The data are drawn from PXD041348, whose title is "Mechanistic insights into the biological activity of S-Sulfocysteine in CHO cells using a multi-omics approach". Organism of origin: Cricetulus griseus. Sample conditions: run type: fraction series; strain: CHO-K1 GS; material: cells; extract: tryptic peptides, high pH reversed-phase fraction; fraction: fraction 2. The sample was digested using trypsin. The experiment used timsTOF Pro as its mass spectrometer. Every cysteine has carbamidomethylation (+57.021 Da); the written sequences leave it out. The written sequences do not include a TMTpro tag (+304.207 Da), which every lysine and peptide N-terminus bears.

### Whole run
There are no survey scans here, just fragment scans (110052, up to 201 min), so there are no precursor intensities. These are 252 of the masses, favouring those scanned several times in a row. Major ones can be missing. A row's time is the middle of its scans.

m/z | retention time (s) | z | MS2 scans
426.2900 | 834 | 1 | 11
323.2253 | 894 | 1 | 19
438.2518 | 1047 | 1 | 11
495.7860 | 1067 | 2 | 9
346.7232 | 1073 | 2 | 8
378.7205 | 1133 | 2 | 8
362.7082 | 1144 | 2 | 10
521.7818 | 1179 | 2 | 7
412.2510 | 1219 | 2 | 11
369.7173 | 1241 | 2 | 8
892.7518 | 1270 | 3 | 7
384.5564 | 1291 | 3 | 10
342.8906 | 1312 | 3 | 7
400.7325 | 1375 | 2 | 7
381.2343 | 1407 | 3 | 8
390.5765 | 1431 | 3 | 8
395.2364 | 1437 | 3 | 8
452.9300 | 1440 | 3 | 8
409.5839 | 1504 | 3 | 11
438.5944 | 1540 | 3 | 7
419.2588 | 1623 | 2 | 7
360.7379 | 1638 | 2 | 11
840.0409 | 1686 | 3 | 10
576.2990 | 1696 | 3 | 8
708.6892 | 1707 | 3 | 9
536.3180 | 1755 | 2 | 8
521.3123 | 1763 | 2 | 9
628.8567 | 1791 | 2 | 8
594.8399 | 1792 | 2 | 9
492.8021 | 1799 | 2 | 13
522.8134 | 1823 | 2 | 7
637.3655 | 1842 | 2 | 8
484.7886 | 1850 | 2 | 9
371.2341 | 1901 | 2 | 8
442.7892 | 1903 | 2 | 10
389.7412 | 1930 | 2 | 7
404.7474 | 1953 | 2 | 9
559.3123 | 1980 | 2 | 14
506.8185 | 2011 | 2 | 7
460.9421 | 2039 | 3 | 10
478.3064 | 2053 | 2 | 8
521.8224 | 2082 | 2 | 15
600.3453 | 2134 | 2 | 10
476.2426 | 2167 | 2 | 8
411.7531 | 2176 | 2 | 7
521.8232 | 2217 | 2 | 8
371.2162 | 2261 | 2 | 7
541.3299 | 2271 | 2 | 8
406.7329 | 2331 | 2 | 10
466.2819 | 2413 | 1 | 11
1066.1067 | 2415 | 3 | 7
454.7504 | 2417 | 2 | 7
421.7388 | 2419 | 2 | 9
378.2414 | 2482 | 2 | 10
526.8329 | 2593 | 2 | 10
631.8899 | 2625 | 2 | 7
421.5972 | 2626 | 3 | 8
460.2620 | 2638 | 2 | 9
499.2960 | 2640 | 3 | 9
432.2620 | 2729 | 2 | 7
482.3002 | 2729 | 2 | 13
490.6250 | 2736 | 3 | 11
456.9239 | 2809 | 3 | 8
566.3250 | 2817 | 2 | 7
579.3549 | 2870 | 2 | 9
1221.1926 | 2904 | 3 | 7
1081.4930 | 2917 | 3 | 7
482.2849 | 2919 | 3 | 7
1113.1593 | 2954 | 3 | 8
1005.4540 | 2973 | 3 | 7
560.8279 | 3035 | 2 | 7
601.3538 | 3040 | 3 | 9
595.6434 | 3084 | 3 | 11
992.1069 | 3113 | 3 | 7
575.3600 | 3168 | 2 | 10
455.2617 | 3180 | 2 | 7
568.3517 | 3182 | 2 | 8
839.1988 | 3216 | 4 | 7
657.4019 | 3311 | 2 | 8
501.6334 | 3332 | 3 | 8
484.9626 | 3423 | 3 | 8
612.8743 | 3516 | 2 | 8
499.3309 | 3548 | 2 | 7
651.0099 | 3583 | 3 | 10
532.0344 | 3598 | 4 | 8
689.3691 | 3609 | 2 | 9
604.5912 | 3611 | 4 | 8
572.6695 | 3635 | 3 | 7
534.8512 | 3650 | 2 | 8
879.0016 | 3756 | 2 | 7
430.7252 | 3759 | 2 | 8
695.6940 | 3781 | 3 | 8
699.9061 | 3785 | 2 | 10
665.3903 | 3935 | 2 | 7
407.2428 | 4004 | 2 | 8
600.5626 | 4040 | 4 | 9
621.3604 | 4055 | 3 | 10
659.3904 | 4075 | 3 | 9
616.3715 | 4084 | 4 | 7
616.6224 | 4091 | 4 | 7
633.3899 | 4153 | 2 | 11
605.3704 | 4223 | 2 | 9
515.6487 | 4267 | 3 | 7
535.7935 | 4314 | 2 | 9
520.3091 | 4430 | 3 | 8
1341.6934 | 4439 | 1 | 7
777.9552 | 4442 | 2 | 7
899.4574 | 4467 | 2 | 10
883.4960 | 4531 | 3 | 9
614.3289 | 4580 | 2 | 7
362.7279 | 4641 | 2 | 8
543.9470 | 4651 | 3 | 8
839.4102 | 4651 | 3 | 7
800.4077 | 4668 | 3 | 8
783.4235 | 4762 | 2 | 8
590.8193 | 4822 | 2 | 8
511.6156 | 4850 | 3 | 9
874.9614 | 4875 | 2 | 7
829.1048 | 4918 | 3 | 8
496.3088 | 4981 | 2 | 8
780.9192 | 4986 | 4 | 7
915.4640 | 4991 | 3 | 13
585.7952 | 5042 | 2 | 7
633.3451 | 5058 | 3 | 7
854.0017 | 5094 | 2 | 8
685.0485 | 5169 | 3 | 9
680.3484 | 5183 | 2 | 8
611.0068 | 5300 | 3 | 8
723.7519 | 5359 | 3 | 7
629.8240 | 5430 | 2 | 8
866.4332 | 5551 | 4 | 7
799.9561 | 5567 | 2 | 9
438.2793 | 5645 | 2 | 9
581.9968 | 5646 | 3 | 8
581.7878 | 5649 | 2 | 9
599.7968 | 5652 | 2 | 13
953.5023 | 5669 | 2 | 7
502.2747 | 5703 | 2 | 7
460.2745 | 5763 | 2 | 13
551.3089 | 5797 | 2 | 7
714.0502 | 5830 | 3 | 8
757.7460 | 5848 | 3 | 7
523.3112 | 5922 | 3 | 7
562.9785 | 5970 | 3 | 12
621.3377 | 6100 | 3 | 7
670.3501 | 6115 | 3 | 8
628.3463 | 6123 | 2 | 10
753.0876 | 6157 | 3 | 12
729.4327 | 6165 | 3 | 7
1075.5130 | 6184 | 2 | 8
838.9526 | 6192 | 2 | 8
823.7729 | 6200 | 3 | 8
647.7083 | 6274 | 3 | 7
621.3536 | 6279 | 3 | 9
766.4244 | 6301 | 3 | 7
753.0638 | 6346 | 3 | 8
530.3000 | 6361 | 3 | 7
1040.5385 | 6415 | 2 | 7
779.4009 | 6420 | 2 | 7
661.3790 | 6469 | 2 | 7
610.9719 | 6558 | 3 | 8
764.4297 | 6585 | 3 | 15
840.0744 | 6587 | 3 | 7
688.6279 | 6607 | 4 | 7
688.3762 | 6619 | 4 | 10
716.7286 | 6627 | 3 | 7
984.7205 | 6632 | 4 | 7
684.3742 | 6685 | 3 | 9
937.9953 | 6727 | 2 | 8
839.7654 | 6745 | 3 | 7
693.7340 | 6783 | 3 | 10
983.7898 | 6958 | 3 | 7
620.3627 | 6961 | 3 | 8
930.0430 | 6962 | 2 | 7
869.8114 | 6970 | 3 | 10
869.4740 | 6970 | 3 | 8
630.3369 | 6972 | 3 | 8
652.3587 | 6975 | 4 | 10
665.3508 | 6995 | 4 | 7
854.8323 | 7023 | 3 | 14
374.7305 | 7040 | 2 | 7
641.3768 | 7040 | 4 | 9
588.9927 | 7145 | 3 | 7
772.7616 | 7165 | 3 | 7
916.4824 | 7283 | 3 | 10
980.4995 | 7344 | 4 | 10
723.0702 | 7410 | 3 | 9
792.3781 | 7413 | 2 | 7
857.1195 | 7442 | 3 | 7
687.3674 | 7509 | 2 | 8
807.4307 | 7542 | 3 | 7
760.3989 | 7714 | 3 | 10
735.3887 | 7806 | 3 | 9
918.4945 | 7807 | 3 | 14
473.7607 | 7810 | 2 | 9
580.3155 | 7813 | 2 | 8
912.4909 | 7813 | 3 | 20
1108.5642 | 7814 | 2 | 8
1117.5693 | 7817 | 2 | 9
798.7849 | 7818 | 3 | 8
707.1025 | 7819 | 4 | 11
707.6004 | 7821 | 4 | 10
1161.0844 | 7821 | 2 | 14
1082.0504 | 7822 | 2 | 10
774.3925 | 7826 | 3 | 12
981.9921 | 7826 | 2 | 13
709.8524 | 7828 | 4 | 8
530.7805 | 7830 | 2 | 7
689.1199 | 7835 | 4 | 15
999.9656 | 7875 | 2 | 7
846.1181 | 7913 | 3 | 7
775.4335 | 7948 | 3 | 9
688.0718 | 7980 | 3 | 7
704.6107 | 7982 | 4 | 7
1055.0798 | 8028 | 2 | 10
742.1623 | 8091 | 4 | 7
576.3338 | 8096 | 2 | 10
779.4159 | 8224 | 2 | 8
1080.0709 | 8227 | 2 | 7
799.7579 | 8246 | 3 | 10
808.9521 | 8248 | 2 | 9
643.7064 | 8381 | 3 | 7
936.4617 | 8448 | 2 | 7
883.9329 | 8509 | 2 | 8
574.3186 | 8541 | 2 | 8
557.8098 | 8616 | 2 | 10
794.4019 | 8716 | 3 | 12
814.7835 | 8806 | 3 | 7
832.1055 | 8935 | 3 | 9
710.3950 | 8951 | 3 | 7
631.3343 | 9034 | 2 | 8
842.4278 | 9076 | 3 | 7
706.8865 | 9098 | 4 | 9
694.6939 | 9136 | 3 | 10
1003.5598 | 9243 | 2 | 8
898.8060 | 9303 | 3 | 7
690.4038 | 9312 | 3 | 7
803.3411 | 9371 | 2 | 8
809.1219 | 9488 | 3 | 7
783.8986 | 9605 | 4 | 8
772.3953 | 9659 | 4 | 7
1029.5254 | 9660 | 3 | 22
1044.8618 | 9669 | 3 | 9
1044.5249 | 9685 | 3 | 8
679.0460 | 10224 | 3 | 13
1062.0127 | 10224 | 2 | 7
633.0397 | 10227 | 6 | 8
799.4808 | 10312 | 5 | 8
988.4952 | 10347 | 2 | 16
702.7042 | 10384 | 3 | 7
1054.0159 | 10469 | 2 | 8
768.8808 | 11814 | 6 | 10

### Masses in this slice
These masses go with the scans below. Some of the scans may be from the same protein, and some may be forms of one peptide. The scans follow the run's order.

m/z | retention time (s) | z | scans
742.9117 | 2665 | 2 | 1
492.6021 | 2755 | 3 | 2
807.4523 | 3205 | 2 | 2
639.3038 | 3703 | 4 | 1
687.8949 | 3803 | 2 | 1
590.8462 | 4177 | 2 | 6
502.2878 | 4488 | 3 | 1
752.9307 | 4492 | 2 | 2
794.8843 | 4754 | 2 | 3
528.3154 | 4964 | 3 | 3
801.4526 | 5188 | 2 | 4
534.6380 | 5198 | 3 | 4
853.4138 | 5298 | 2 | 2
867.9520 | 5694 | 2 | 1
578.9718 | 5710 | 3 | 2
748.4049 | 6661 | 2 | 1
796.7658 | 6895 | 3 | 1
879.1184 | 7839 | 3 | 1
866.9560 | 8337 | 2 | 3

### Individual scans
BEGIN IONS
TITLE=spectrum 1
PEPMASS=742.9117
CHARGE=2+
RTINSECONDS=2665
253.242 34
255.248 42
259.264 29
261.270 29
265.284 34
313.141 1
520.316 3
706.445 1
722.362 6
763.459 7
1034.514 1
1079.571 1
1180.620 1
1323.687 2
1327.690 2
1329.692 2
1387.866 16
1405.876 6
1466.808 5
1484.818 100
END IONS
Best hit: TNSDGPSAK
Confidence: 90%
Protein: EKC/KEOPS complex subunit GON7-like (LOC113836166, A0A8C2N142)
Marked peaks:
706.445 y4
722.362 b4
763.459 y5
1034.514 b8
1079.571 y8
1484.818 prec

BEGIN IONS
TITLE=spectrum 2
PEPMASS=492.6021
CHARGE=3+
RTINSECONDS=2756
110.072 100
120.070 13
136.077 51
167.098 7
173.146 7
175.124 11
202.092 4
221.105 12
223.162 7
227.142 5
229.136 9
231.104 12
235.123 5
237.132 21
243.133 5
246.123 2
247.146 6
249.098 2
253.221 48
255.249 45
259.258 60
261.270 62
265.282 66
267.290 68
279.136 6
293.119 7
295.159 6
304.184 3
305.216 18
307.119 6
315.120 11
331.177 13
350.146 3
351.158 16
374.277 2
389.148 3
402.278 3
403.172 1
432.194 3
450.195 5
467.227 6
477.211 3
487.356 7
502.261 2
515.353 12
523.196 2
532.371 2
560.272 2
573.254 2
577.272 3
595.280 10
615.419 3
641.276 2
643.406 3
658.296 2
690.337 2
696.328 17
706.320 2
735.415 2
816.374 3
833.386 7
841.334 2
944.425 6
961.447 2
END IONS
Best hit: PLQHTQYER
Confidence: 75%
Protein: Dolichyl-diphosphooligosaccharide--protein glycosyltransferase 48 kDa subunit (Ddost, G3H9T1), if the peptide is right
Marked peaks:
110.072 imm H
136.077 imm Y
450.195 y3-NH3
467.227 y3
487.356 a2
515.353 b2
577.272 y4-H2O
595.280 y4
643.406 b3
696.328 y5
833.386 y6
944.425 y7-NH3
961.447 y7

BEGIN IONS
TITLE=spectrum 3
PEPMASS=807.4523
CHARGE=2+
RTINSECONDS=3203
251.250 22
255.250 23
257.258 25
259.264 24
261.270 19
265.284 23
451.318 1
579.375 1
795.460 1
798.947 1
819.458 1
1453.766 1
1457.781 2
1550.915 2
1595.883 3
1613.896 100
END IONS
Best hit: VESAQSEQK
Confidence: 85%
Protein: Nuclear cap-binding protein subunit 1 (Ncbp1, A0A8C2MCE4)
Marked peaks:
451.318 y1
579.375 y2
795.460 y4
798.947 prec-NH3^2+
819.458 b5
1613.896 prec

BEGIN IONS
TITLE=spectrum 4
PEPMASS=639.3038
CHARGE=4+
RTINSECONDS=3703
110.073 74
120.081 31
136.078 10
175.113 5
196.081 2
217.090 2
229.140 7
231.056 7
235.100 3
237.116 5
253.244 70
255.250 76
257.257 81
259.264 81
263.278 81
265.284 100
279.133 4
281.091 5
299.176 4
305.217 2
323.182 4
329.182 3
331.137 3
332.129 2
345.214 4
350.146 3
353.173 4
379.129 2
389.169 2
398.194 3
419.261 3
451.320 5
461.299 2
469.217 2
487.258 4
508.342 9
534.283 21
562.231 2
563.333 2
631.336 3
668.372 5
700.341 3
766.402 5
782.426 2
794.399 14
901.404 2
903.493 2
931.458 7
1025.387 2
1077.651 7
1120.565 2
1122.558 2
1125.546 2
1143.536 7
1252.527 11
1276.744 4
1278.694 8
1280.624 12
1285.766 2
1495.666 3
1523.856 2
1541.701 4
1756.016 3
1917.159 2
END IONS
Best hit: NDPYHPDHFNCANCGK
Confidence: 99%
Protein: LIM and senescent cell antigen-like-containing domain protein (Lims1, A0A8C2MBA3)
Marked peaks:
110.073 imm H
120.081 imm F
136.078 imm Y
350.146 internal HPD
419.261 b1
451.320 y1
508.342 y2
534.283 b2
631.336 b3
668.372 y3
766.402 a4
794.399 b4
931.458 b5
1143.536 b7
1541.701 b10

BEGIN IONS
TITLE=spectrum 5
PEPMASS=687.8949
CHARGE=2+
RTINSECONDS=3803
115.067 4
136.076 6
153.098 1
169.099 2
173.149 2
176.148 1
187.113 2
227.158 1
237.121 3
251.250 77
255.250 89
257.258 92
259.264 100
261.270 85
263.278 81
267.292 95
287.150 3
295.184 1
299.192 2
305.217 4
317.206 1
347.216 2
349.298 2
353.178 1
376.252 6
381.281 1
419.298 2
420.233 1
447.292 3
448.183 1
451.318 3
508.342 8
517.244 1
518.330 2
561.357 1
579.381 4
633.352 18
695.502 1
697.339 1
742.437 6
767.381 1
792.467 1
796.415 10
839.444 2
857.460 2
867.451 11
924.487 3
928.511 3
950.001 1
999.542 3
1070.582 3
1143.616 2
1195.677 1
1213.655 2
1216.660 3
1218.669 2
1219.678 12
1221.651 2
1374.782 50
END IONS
Best hit: AAADYAGK
Confidence: 90%
Protein: DNA polymerase (Pold1, A0A8C2LHP4)
Marked peaks:
136.076 imm Y
305.217 cleaved tag
376.252 b1
419.298 a2
420.233 y5-H2O^2+
447.292 b2
451.318 y1
508.342 y2
518.330 b3
579.381 y3
633.352 b4
742.437 y4
796.415 b5
839.444 y5-H2O
857.460 y5
867.451 b6
924.487 b7
928.511 y6
999.542 y7
1374.782 prec

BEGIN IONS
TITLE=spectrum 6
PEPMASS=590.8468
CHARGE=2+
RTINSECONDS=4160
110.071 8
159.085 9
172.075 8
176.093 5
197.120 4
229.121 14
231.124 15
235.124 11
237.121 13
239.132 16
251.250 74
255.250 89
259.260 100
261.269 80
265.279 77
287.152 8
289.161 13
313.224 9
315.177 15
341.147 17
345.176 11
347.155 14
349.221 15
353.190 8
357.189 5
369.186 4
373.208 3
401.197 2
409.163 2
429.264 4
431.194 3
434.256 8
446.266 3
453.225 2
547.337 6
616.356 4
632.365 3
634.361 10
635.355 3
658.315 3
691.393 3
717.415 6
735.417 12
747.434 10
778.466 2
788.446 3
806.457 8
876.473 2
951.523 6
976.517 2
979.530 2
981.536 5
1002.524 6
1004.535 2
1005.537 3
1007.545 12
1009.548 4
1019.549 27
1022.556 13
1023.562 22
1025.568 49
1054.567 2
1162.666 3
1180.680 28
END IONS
Best hit: ELSTAISR
Confidence: 90%
Protein: DNA polymerase (Pold1, A0A8C2LHP4)
Marked peaks:
434.256 b1
446.266 y4
547.337 b2
616.356 b3-H2O
634.361 b3
717.415 b4-H2O
735.417 b4
747.434 y7
788.446 b5-H2O
806.457 b5
1180.680 prec

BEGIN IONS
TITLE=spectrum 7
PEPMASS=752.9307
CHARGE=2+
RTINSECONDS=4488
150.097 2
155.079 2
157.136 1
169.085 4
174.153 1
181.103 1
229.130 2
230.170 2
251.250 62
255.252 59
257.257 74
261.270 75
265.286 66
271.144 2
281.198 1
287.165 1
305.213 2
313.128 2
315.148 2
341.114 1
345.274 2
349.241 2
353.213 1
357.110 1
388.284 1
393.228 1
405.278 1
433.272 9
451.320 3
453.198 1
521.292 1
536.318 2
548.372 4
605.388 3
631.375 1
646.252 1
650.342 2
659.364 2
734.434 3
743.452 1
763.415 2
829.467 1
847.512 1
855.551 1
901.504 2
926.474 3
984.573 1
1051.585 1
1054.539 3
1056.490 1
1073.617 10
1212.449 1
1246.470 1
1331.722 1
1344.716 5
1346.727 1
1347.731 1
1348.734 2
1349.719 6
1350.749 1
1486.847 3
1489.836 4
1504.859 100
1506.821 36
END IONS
Best hit: ESELYQK
Confidence: 90%
Protein: DNA polymerase (Pold1, A0A8C2LHP4)
Marked peaks:
305.213 cleaved tag
451.320 y1
521.292 b2
650.342 b3
763.415 b4
926.474 b5
984.573 y5
1054.539 b6
1504.859 prec

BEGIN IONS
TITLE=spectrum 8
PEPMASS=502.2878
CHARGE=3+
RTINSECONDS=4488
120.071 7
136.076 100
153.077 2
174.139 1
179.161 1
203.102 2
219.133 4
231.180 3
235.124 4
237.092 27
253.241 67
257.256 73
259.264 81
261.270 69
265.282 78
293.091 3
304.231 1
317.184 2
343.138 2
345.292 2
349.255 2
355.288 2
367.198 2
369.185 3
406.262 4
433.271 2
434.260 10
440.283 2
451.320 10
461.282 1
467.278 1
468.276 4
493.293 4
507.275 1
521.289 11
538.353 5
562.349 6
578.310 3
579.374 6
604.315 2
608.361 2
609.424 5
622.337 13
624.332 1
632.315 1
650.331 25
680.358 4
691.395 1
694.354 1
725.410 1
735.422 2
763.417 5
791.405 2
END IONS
Same neutral mass as scan 7, in a different charge state and at about the same time. Recurring here: that scan's b2, b3, b4 and y1.
Best hit: ESELYQK
Confidence: 99%
Protein: DNA polymerase (Pold1, A0A8C2LHP4)
Marked peaks:
136.076 imm Y
406.262 a1
434.260 b1
451.320 y1
493.293 a2
521.289 b2
562.349 y2-NH3
579.374 y2
622.337 a3
632.315 b3-H2O
650.331 b3
725.410 y3-NH3
735.422 a4
763.417 b4

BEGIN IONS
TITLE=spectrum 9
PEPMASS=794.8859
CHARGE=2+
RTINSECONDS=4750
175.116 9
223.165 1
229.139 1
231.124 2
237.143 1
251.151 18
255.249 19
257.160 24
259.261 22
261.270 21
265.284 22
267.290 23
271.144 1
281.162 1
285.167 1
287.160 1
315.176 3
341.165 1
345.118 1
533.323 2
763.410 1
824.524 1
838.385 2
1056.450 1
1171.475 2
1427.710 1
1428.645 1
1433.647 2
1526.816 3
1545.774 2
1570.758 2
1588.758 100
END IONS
Best hit: LDSMSTTCVDR
Confidence: 90%
Protein: Nuclear cap-binding protein subunit 1 (Ncbp1, A0A8C2MCE4)
Marked peaks:
175.116 y1
533.323 b2
838.385 y7
1056.450 y9
1171.475 y10
1588.758 prec

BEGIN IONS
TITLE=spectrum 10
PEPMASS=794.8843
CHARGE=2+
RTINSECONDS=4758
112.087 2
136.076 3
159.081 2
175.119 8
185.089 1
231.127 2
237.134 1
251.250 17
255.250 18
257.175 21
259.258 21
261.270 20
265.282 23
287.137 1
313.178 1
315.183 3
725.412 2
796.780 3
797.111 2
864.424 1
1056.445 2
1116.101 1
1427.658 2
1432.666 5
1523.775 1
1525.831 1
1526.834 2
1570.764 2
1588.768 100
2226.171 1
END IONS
Best hit: LDSMSTTCVDR
Confidence: 60%
Protein: Nuclear cap-binding protein subunit 1 (Ncbp1, A0A8C2MCE4), if the peptide is right
Marked peaks:
112.087 imm R-NH3
175.119 y1
1056.445 y9
1588.768 prec

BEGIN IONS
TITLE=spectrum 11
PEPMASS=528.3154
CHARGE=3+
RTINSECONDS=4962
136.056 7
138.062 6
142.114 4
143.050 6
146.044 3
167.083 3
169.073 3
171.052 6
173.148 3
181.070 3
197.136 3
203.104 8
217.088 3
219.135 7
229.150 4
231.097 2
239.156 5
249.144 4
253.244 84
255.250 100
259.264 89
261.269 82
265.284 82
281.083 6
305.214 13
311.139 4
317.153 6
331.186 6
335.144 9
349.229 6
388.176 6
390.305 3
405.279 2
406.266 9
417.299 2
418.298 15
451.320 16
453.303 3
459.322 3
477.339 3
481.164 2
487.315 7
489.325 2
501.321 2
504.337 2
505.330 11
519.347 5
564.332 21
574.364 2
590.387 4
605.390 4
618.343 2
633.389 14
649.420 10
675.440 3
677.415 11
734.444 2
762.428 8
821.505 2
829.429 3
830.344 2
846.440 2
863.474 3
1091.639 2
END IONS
Best hit: LSQEEQLK
Confidence: 70%
Protein: PH and SEC7 domain-containing protein 3 isoform X1 (Psd3, A0A9J7EYG3), if the peptide is right
Marked peaks:
305.214 cleaved tag
390.305 a1
418.298 b1
451.320 y1
477.339 a2
487.315 b2-H2O
505.330 b2
605.390 a3
633.389 b3
675.440 y3-NH3
762.428 b4
821.505 y4

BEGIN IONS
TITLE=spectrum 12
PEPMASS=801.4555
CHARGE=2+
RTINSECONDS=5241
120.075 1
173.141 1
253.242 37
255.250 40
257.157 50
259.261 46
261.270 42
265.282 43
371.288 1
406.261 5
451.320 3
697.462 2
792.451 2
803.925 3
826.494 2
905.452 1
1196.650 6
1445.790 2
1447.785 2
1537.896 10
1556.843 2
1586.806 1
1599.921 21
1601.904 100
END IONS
Best hit: TPTGDEFVK
Confidence: 90%
Protein: DNA polymerase (Pold1, A0A8C2LHP4)
Marked peaks:
406.261 b1
451.320 y1
697.462 y3
792.451 prec-H2O^2+
826.494 y4
905.452 b6
1196.650 y8
1601.904 prec

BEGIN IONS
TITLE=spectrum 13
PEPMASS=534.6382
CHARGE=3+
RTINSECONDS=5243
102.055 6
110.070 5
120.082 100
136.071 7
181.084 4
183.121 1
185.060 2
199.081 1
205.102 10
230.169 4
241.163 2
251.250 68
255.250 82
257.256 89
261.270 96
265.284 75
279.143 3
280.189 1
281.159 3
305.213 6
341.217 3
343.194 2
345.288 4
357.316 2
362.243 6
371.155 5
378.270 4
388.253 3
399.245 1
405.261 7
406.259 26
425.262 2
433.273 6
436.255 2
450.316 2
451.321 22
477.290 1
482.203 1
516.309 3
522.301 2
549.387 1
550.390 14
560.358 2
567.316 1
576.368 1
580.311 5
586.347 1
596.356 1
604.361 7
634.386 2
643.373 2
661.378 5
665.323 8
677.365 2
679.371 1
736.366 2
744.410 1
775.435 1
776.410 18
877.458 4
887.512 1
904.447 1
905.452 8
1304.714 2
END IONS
The same neutral mass as scan 12, at another charge and at about the same time. Recurring here: scan 12's b1, b6 and y1.
Best hit: TPTGDEFVK
Confidence: 99%
Protein: DNA polymerase (Pold1, A0A8C2LHP4)
Marked peaks:
102.055 imm E
120.082 imm F
305.213 cleaved tag
371.155 internal PTGD
378.270 a1
406.259 b1
451.321 y1
550.390 y2
576.368 a3
586.347 b3-H2O
604.361 b3
643.373 b4-H2O
661.378 b4
776.410 b5
877.458 a6
905.452 b6

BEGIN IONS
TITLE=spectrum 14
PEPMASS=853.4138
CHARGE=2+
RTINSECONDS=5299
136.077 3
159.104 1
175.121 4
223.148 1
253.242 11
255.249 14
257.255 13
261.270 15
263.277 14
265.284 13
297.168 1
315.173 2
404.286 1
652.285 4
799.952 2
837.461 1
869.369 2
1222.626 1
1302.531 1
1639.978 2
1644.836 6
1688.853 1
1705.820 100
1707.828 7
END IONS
Best hit: VVYGDTDSVMCR
Confidence: 90%
Protein: DNA polymerase (Pold1, A0A8C2LHP4)
Marked peaks:
136.077 imm Y
175.121 y1
404.286 b1
652.285 y5
1222.626 b9-H2O
1302.531 y11
1705.820 prec

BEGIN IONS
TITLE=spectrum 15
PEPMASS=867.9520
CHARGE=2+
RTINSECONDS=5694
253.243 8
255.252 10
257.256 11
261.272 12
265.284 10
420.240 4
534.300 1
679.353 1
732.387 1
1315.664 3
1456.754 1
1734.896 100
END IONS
Best hit: DPGSAPSLGDRVPY
Confidence: 90%
Protein: DNA polymerase (Pold1, A0A8C2LHP4)
Marked peaks:
420.240 b1
534.300 y4
679.353 b11^2+
732.387 b5
1315.664 y13
1456.754 b12
1734.896 prec

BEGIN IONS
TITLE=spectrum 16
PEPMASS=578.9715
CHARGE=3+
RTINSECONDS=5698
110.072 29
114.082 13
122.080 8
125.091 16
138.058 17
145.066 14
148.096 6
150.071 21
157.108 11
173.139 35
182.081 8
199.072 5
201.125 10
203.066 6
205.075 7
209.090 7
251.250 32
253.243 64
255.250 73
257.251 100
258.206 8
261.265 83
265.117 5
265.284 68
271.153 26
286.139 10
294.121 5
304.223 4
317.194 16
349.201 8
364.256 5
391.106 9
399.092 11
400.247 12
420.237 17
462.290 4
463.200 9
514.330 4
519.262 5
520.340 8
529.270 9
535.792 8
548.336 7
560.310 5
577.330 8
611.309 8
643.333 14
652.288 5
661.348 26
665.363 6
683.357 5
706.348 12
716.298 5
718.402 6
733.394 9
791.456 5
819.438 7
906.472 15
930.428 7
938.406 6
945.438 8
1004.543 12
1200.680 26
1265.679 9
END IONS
Best hit: DPGSAPSLGDRVPY
Confidence: 75%
Protein: DNA polymerase (Pold1, A0A8C2LHP4), if the peptide is right
Marked peaks:
182.081 y1
420.237 b1
529.270 y10-NH3^2+
643.333 b4-H2O
661.348 b4
706.348 y6
819.438 y7
906.472 y8

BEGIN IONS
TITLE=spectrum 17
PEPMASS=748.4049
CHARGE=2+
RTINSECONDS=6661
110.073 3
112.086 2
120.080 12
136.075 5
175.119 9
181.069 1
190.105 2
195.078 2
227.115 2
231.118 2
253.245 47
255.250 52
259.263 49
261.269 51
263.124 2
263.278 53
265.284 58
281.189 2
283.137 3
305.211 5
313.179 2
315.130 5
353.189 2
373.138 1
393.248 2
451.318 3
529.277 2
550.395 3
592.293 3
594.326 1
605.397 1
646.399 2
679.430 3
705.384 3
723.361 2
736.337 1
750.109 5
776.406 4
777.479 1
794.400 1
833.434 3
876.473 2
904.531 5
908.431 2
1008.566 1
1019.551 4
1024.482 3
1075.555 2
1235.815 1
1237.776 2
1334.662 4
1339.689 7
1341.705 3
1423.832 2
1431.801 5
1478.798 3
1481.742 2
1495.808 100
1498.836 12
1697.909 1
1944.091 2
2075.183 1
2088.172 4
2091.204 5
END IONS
Best hit: GDDIQLEFVR
Confidence: 65%
Protein: Dolichyl-diphosphooligosaccharide--protein glycosyltransferase 48 kDa subunit (Ddost, G3H9T1), if the peptide is right
Marked peaks:
112.086 imm R-NH3
120.080 imm F
175.119 y1
592.293 b3
705.384 b4
833.434 b5
904.531 y7
1019.551 y8
1075.555 b7
1495.808 prec

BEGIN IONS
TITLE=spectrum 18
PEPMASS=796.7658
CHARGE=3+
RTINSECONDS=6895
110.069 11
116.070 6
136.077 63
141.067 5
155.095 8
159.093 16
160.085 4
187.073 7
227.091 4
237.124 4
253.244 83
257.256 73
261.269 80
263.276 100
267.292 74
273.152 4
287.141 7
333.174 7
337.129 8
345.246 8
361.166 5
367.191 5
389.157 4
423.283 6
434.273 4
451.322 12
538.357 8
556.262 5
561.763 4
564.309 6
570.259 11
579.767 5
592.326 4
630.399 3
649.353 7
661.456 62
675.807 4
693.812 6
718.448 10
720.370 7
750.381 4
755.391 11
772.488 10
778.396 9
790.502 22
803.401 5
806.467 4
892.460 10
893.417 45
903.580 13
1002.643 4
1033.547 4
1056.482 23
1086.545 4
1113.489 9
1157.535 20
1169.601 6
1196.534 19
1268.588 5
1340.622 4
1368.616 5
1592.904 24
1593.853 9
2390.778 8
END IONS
Best hit: TEGGEDYTGATVIEPLK
Confidence: 99%
Protein: DNA polymerase (Pold1, A0A8C2LHP4)
Marked peaks:
136.077 imm Y
451.322 y1
592.326 b3
649.353 b4
661.456 y3
772.488 y4-H2O
778.396 b5
790.502 y4
893.417 b6
903.580 y5
1002.643 y6
1056.482 b7
1157.535 b8
1196.534 b9-H2O
1368.616 b11-H2O
1592.904 y12-H2O
1593.853 y12-NH3

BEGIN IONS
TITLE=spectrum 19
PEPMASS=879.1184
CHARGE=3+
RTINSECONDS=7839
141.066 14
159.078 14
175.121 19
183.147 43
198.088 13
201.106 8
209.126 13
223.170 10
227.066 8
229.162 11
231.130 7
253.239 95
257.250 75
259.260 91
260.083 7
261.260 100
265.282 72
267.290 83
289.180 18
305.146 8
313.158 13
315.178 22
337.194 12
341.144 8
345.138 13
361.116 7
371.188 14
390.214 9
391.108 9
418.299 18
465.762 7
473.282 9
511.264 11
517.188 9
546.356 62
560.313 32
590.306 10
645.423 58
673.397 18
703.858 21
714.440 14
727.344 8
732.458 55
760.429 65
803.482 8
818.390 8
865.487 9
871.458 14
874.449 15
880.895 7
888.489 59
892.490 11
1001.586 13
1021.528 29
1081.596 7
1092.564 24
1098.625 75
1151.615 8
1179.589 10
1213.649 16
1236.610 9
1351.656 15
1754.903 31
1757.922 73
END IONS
Best hit: LQVSCEASGDADPLQSLSAGVAR
Confidence: 99%
Protein: EKC/KEOPS complex subunit GON7-like (LOC113836166, A0A8C2N142)
Marked peaks:
175.121 y1
345.138 internal EASG
361.116 internal CEA
418.299 b1
473.282 y5
546.356 b2
560.313 y6
645.423 b3
673.397 y7
714.440 b4-H2O
732.458 b4
760.429 y8
871.458 y9-NH3
888.489 y9
892.490 b5
1021.528 b6
1081.596 y11-NH3
1092.564 b7
1098.625 y11
1179.589 b8
1213.649 y12
1236.610 b9
1351.656 b10

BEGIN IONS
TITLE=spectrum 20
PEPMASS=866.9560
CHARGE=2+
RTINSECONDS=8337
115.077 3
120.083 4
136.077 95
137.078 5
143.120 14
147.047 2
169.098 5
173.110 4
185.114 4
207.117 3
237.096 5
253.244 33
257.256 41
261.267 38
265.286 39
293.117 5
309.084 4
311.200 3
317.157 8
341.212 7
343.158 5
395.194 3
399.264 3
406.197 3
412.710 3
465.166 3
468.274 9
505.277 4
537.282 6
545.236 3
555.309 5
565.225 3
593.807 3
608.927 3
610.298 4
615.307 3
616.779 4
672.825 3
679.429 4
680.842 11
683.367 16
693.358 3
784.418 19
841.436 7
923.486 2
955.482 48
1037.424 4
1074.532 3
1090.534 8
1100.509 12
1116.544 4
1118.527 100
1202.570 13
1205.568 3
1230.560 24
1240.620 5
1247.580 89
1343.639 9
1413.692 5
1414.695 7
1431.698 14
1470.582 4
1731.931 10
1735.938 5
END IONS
Best hit: YSQTGNYELAVAL
Confidence: 99%
Protein: Dolichyl-diphosphooligosaccharide--protein glycosyltransferase 48 kDa subunit (Ddost, G3H9T1)
Marked peaks:
136.077 imm Y
406.197 internal YEL
468.274 b1
555.309 b2
683.367 b3
784.418 b4
841.436 b5
955.482 b6
1118.527 b7
1230.560 b8-NH3
1247.580 b8
1343.639 b9-NH3
1413.692 b10-H2O
1414.695 b10-NH3
1431.698 b10

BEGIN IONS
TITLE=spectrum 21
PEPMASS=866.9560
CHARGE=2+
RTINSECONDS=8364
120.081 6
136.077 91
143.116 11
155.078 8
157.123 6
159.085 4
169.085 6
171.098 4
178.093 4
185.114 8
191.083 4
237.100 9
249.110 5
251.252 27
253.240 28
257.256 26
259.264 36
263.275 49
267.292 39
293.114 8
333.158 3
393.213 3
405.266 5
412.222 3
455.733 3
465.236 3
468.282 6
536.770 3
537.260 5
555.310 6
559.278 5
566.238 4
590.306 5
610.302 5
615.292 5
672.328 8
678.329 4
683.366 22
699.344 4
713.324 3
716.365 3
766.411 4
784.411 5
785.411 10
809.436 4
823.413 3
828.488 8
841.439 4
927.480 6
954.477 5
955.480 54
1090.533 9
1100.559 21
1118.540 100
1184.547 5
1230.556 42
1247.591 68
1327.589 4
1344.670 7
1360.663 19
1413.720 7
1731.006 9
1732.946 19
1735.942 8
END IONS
Same precursor as scan 20 and at about the same time. Recurring here: that scan's b1, b2, b3, b4, b5, b6, b7 and b8.
Best hit: YSQTGNYELAVAL
Confidence: 99%
Protein: Dolichyl-diphosphooligosaccharide--protein glycosyltransferase 48 kDa subunit (Ddost, G3H9T1)
Marked peaks:
136.077 imm Y
293.114 internal YE
468.282 b1
555.310 b2
683.366 b3
766.411 b4-H2O
784.411 b4
823.413 b5-H2O
841.439 b5
927.480 a6
955.480 b6
1118.540 b7
1230.556 b8-NH3
1247.591 b8
1360.663 b9
1413.720 b10-H2O

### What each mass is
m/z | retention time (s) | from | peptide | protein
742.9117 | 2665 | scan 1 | TNSDGPSAK | EKC/KEOPS complex subunit GON7-like (A0A8C2N142)
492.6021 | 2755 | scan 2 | PLQHTQYER (uncertain) | Ddost, if the peptide is right
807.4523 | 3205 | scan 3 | VESAQSEQK | Ncbp1
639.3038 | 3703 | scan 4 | NDPYHPDHFNCANCGK | Lims1
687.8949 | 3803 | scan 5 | AAADYAGK | Pold1
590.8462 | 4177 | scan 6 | ELSTAISR | Pold1
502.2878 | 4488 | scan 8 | ESELYQK | Pold1
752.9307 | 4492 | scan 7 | ESELYQK | Pold1
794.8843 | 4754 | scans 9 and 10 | LDSMSTTCVDR | Ncbp1
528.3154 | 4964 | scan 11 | LSQEEQLK (uncertain) | Psd3, if the peptide is right
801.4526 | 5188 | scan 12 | TPTGDEFVK | Pold1
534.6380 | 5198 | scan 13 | TPTGDEFVK | Pold1
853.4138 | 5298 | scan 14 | VVYGDTDSVMCR | Pold1
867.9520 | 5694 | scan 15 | DPGSAPSLGDRVPY | Pold1
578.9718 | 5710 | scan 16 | DPGSAPSLGDRVPY (uncertain) | Pold1, if the peptide is right
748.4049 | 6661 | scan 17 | GDDIQLEFVR (uncertain) | Ddost, if the peptide is right
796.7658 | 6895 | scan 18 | TEGGEDYTGATVIEPLK | Pold1
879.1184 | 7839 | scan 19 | LQVSCEASGDADPLQSLSAGVAR | EKC/KEOPS complex subunit GON7-like (A0A8C2N142)
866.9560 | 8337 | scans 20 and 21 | YSQTGNYELAVAL | Ddost

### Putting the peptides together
- Scans 1 and 19: 2 peptides of EKC/KEOPS complex subunit GON7-like (LOC113836166, A0A8C2N142). These scans cover residues 17-39 and 86-94 of its 100 residues.
- Scans 3 and 9: 2 peptides of Nuclear cap-binding protein subunit 1 (Ncbp1, A0A8C2MCE4). These scans cover residues 403-413 and 700-708 of its 791 residues. Scan 10 may belong here too.
- Scans 5, 6, 7, 8, 12, 13, 14, 15 and 18: 7 peptides of DNA polymerase (Pold1, A0A8C2LHP4). These scans cover residues 163-170, 571-587, 636-644, 747-758, 886-893, 907-920 and 1029-1035 of its 1103 residues. Scan 16 may belong here too.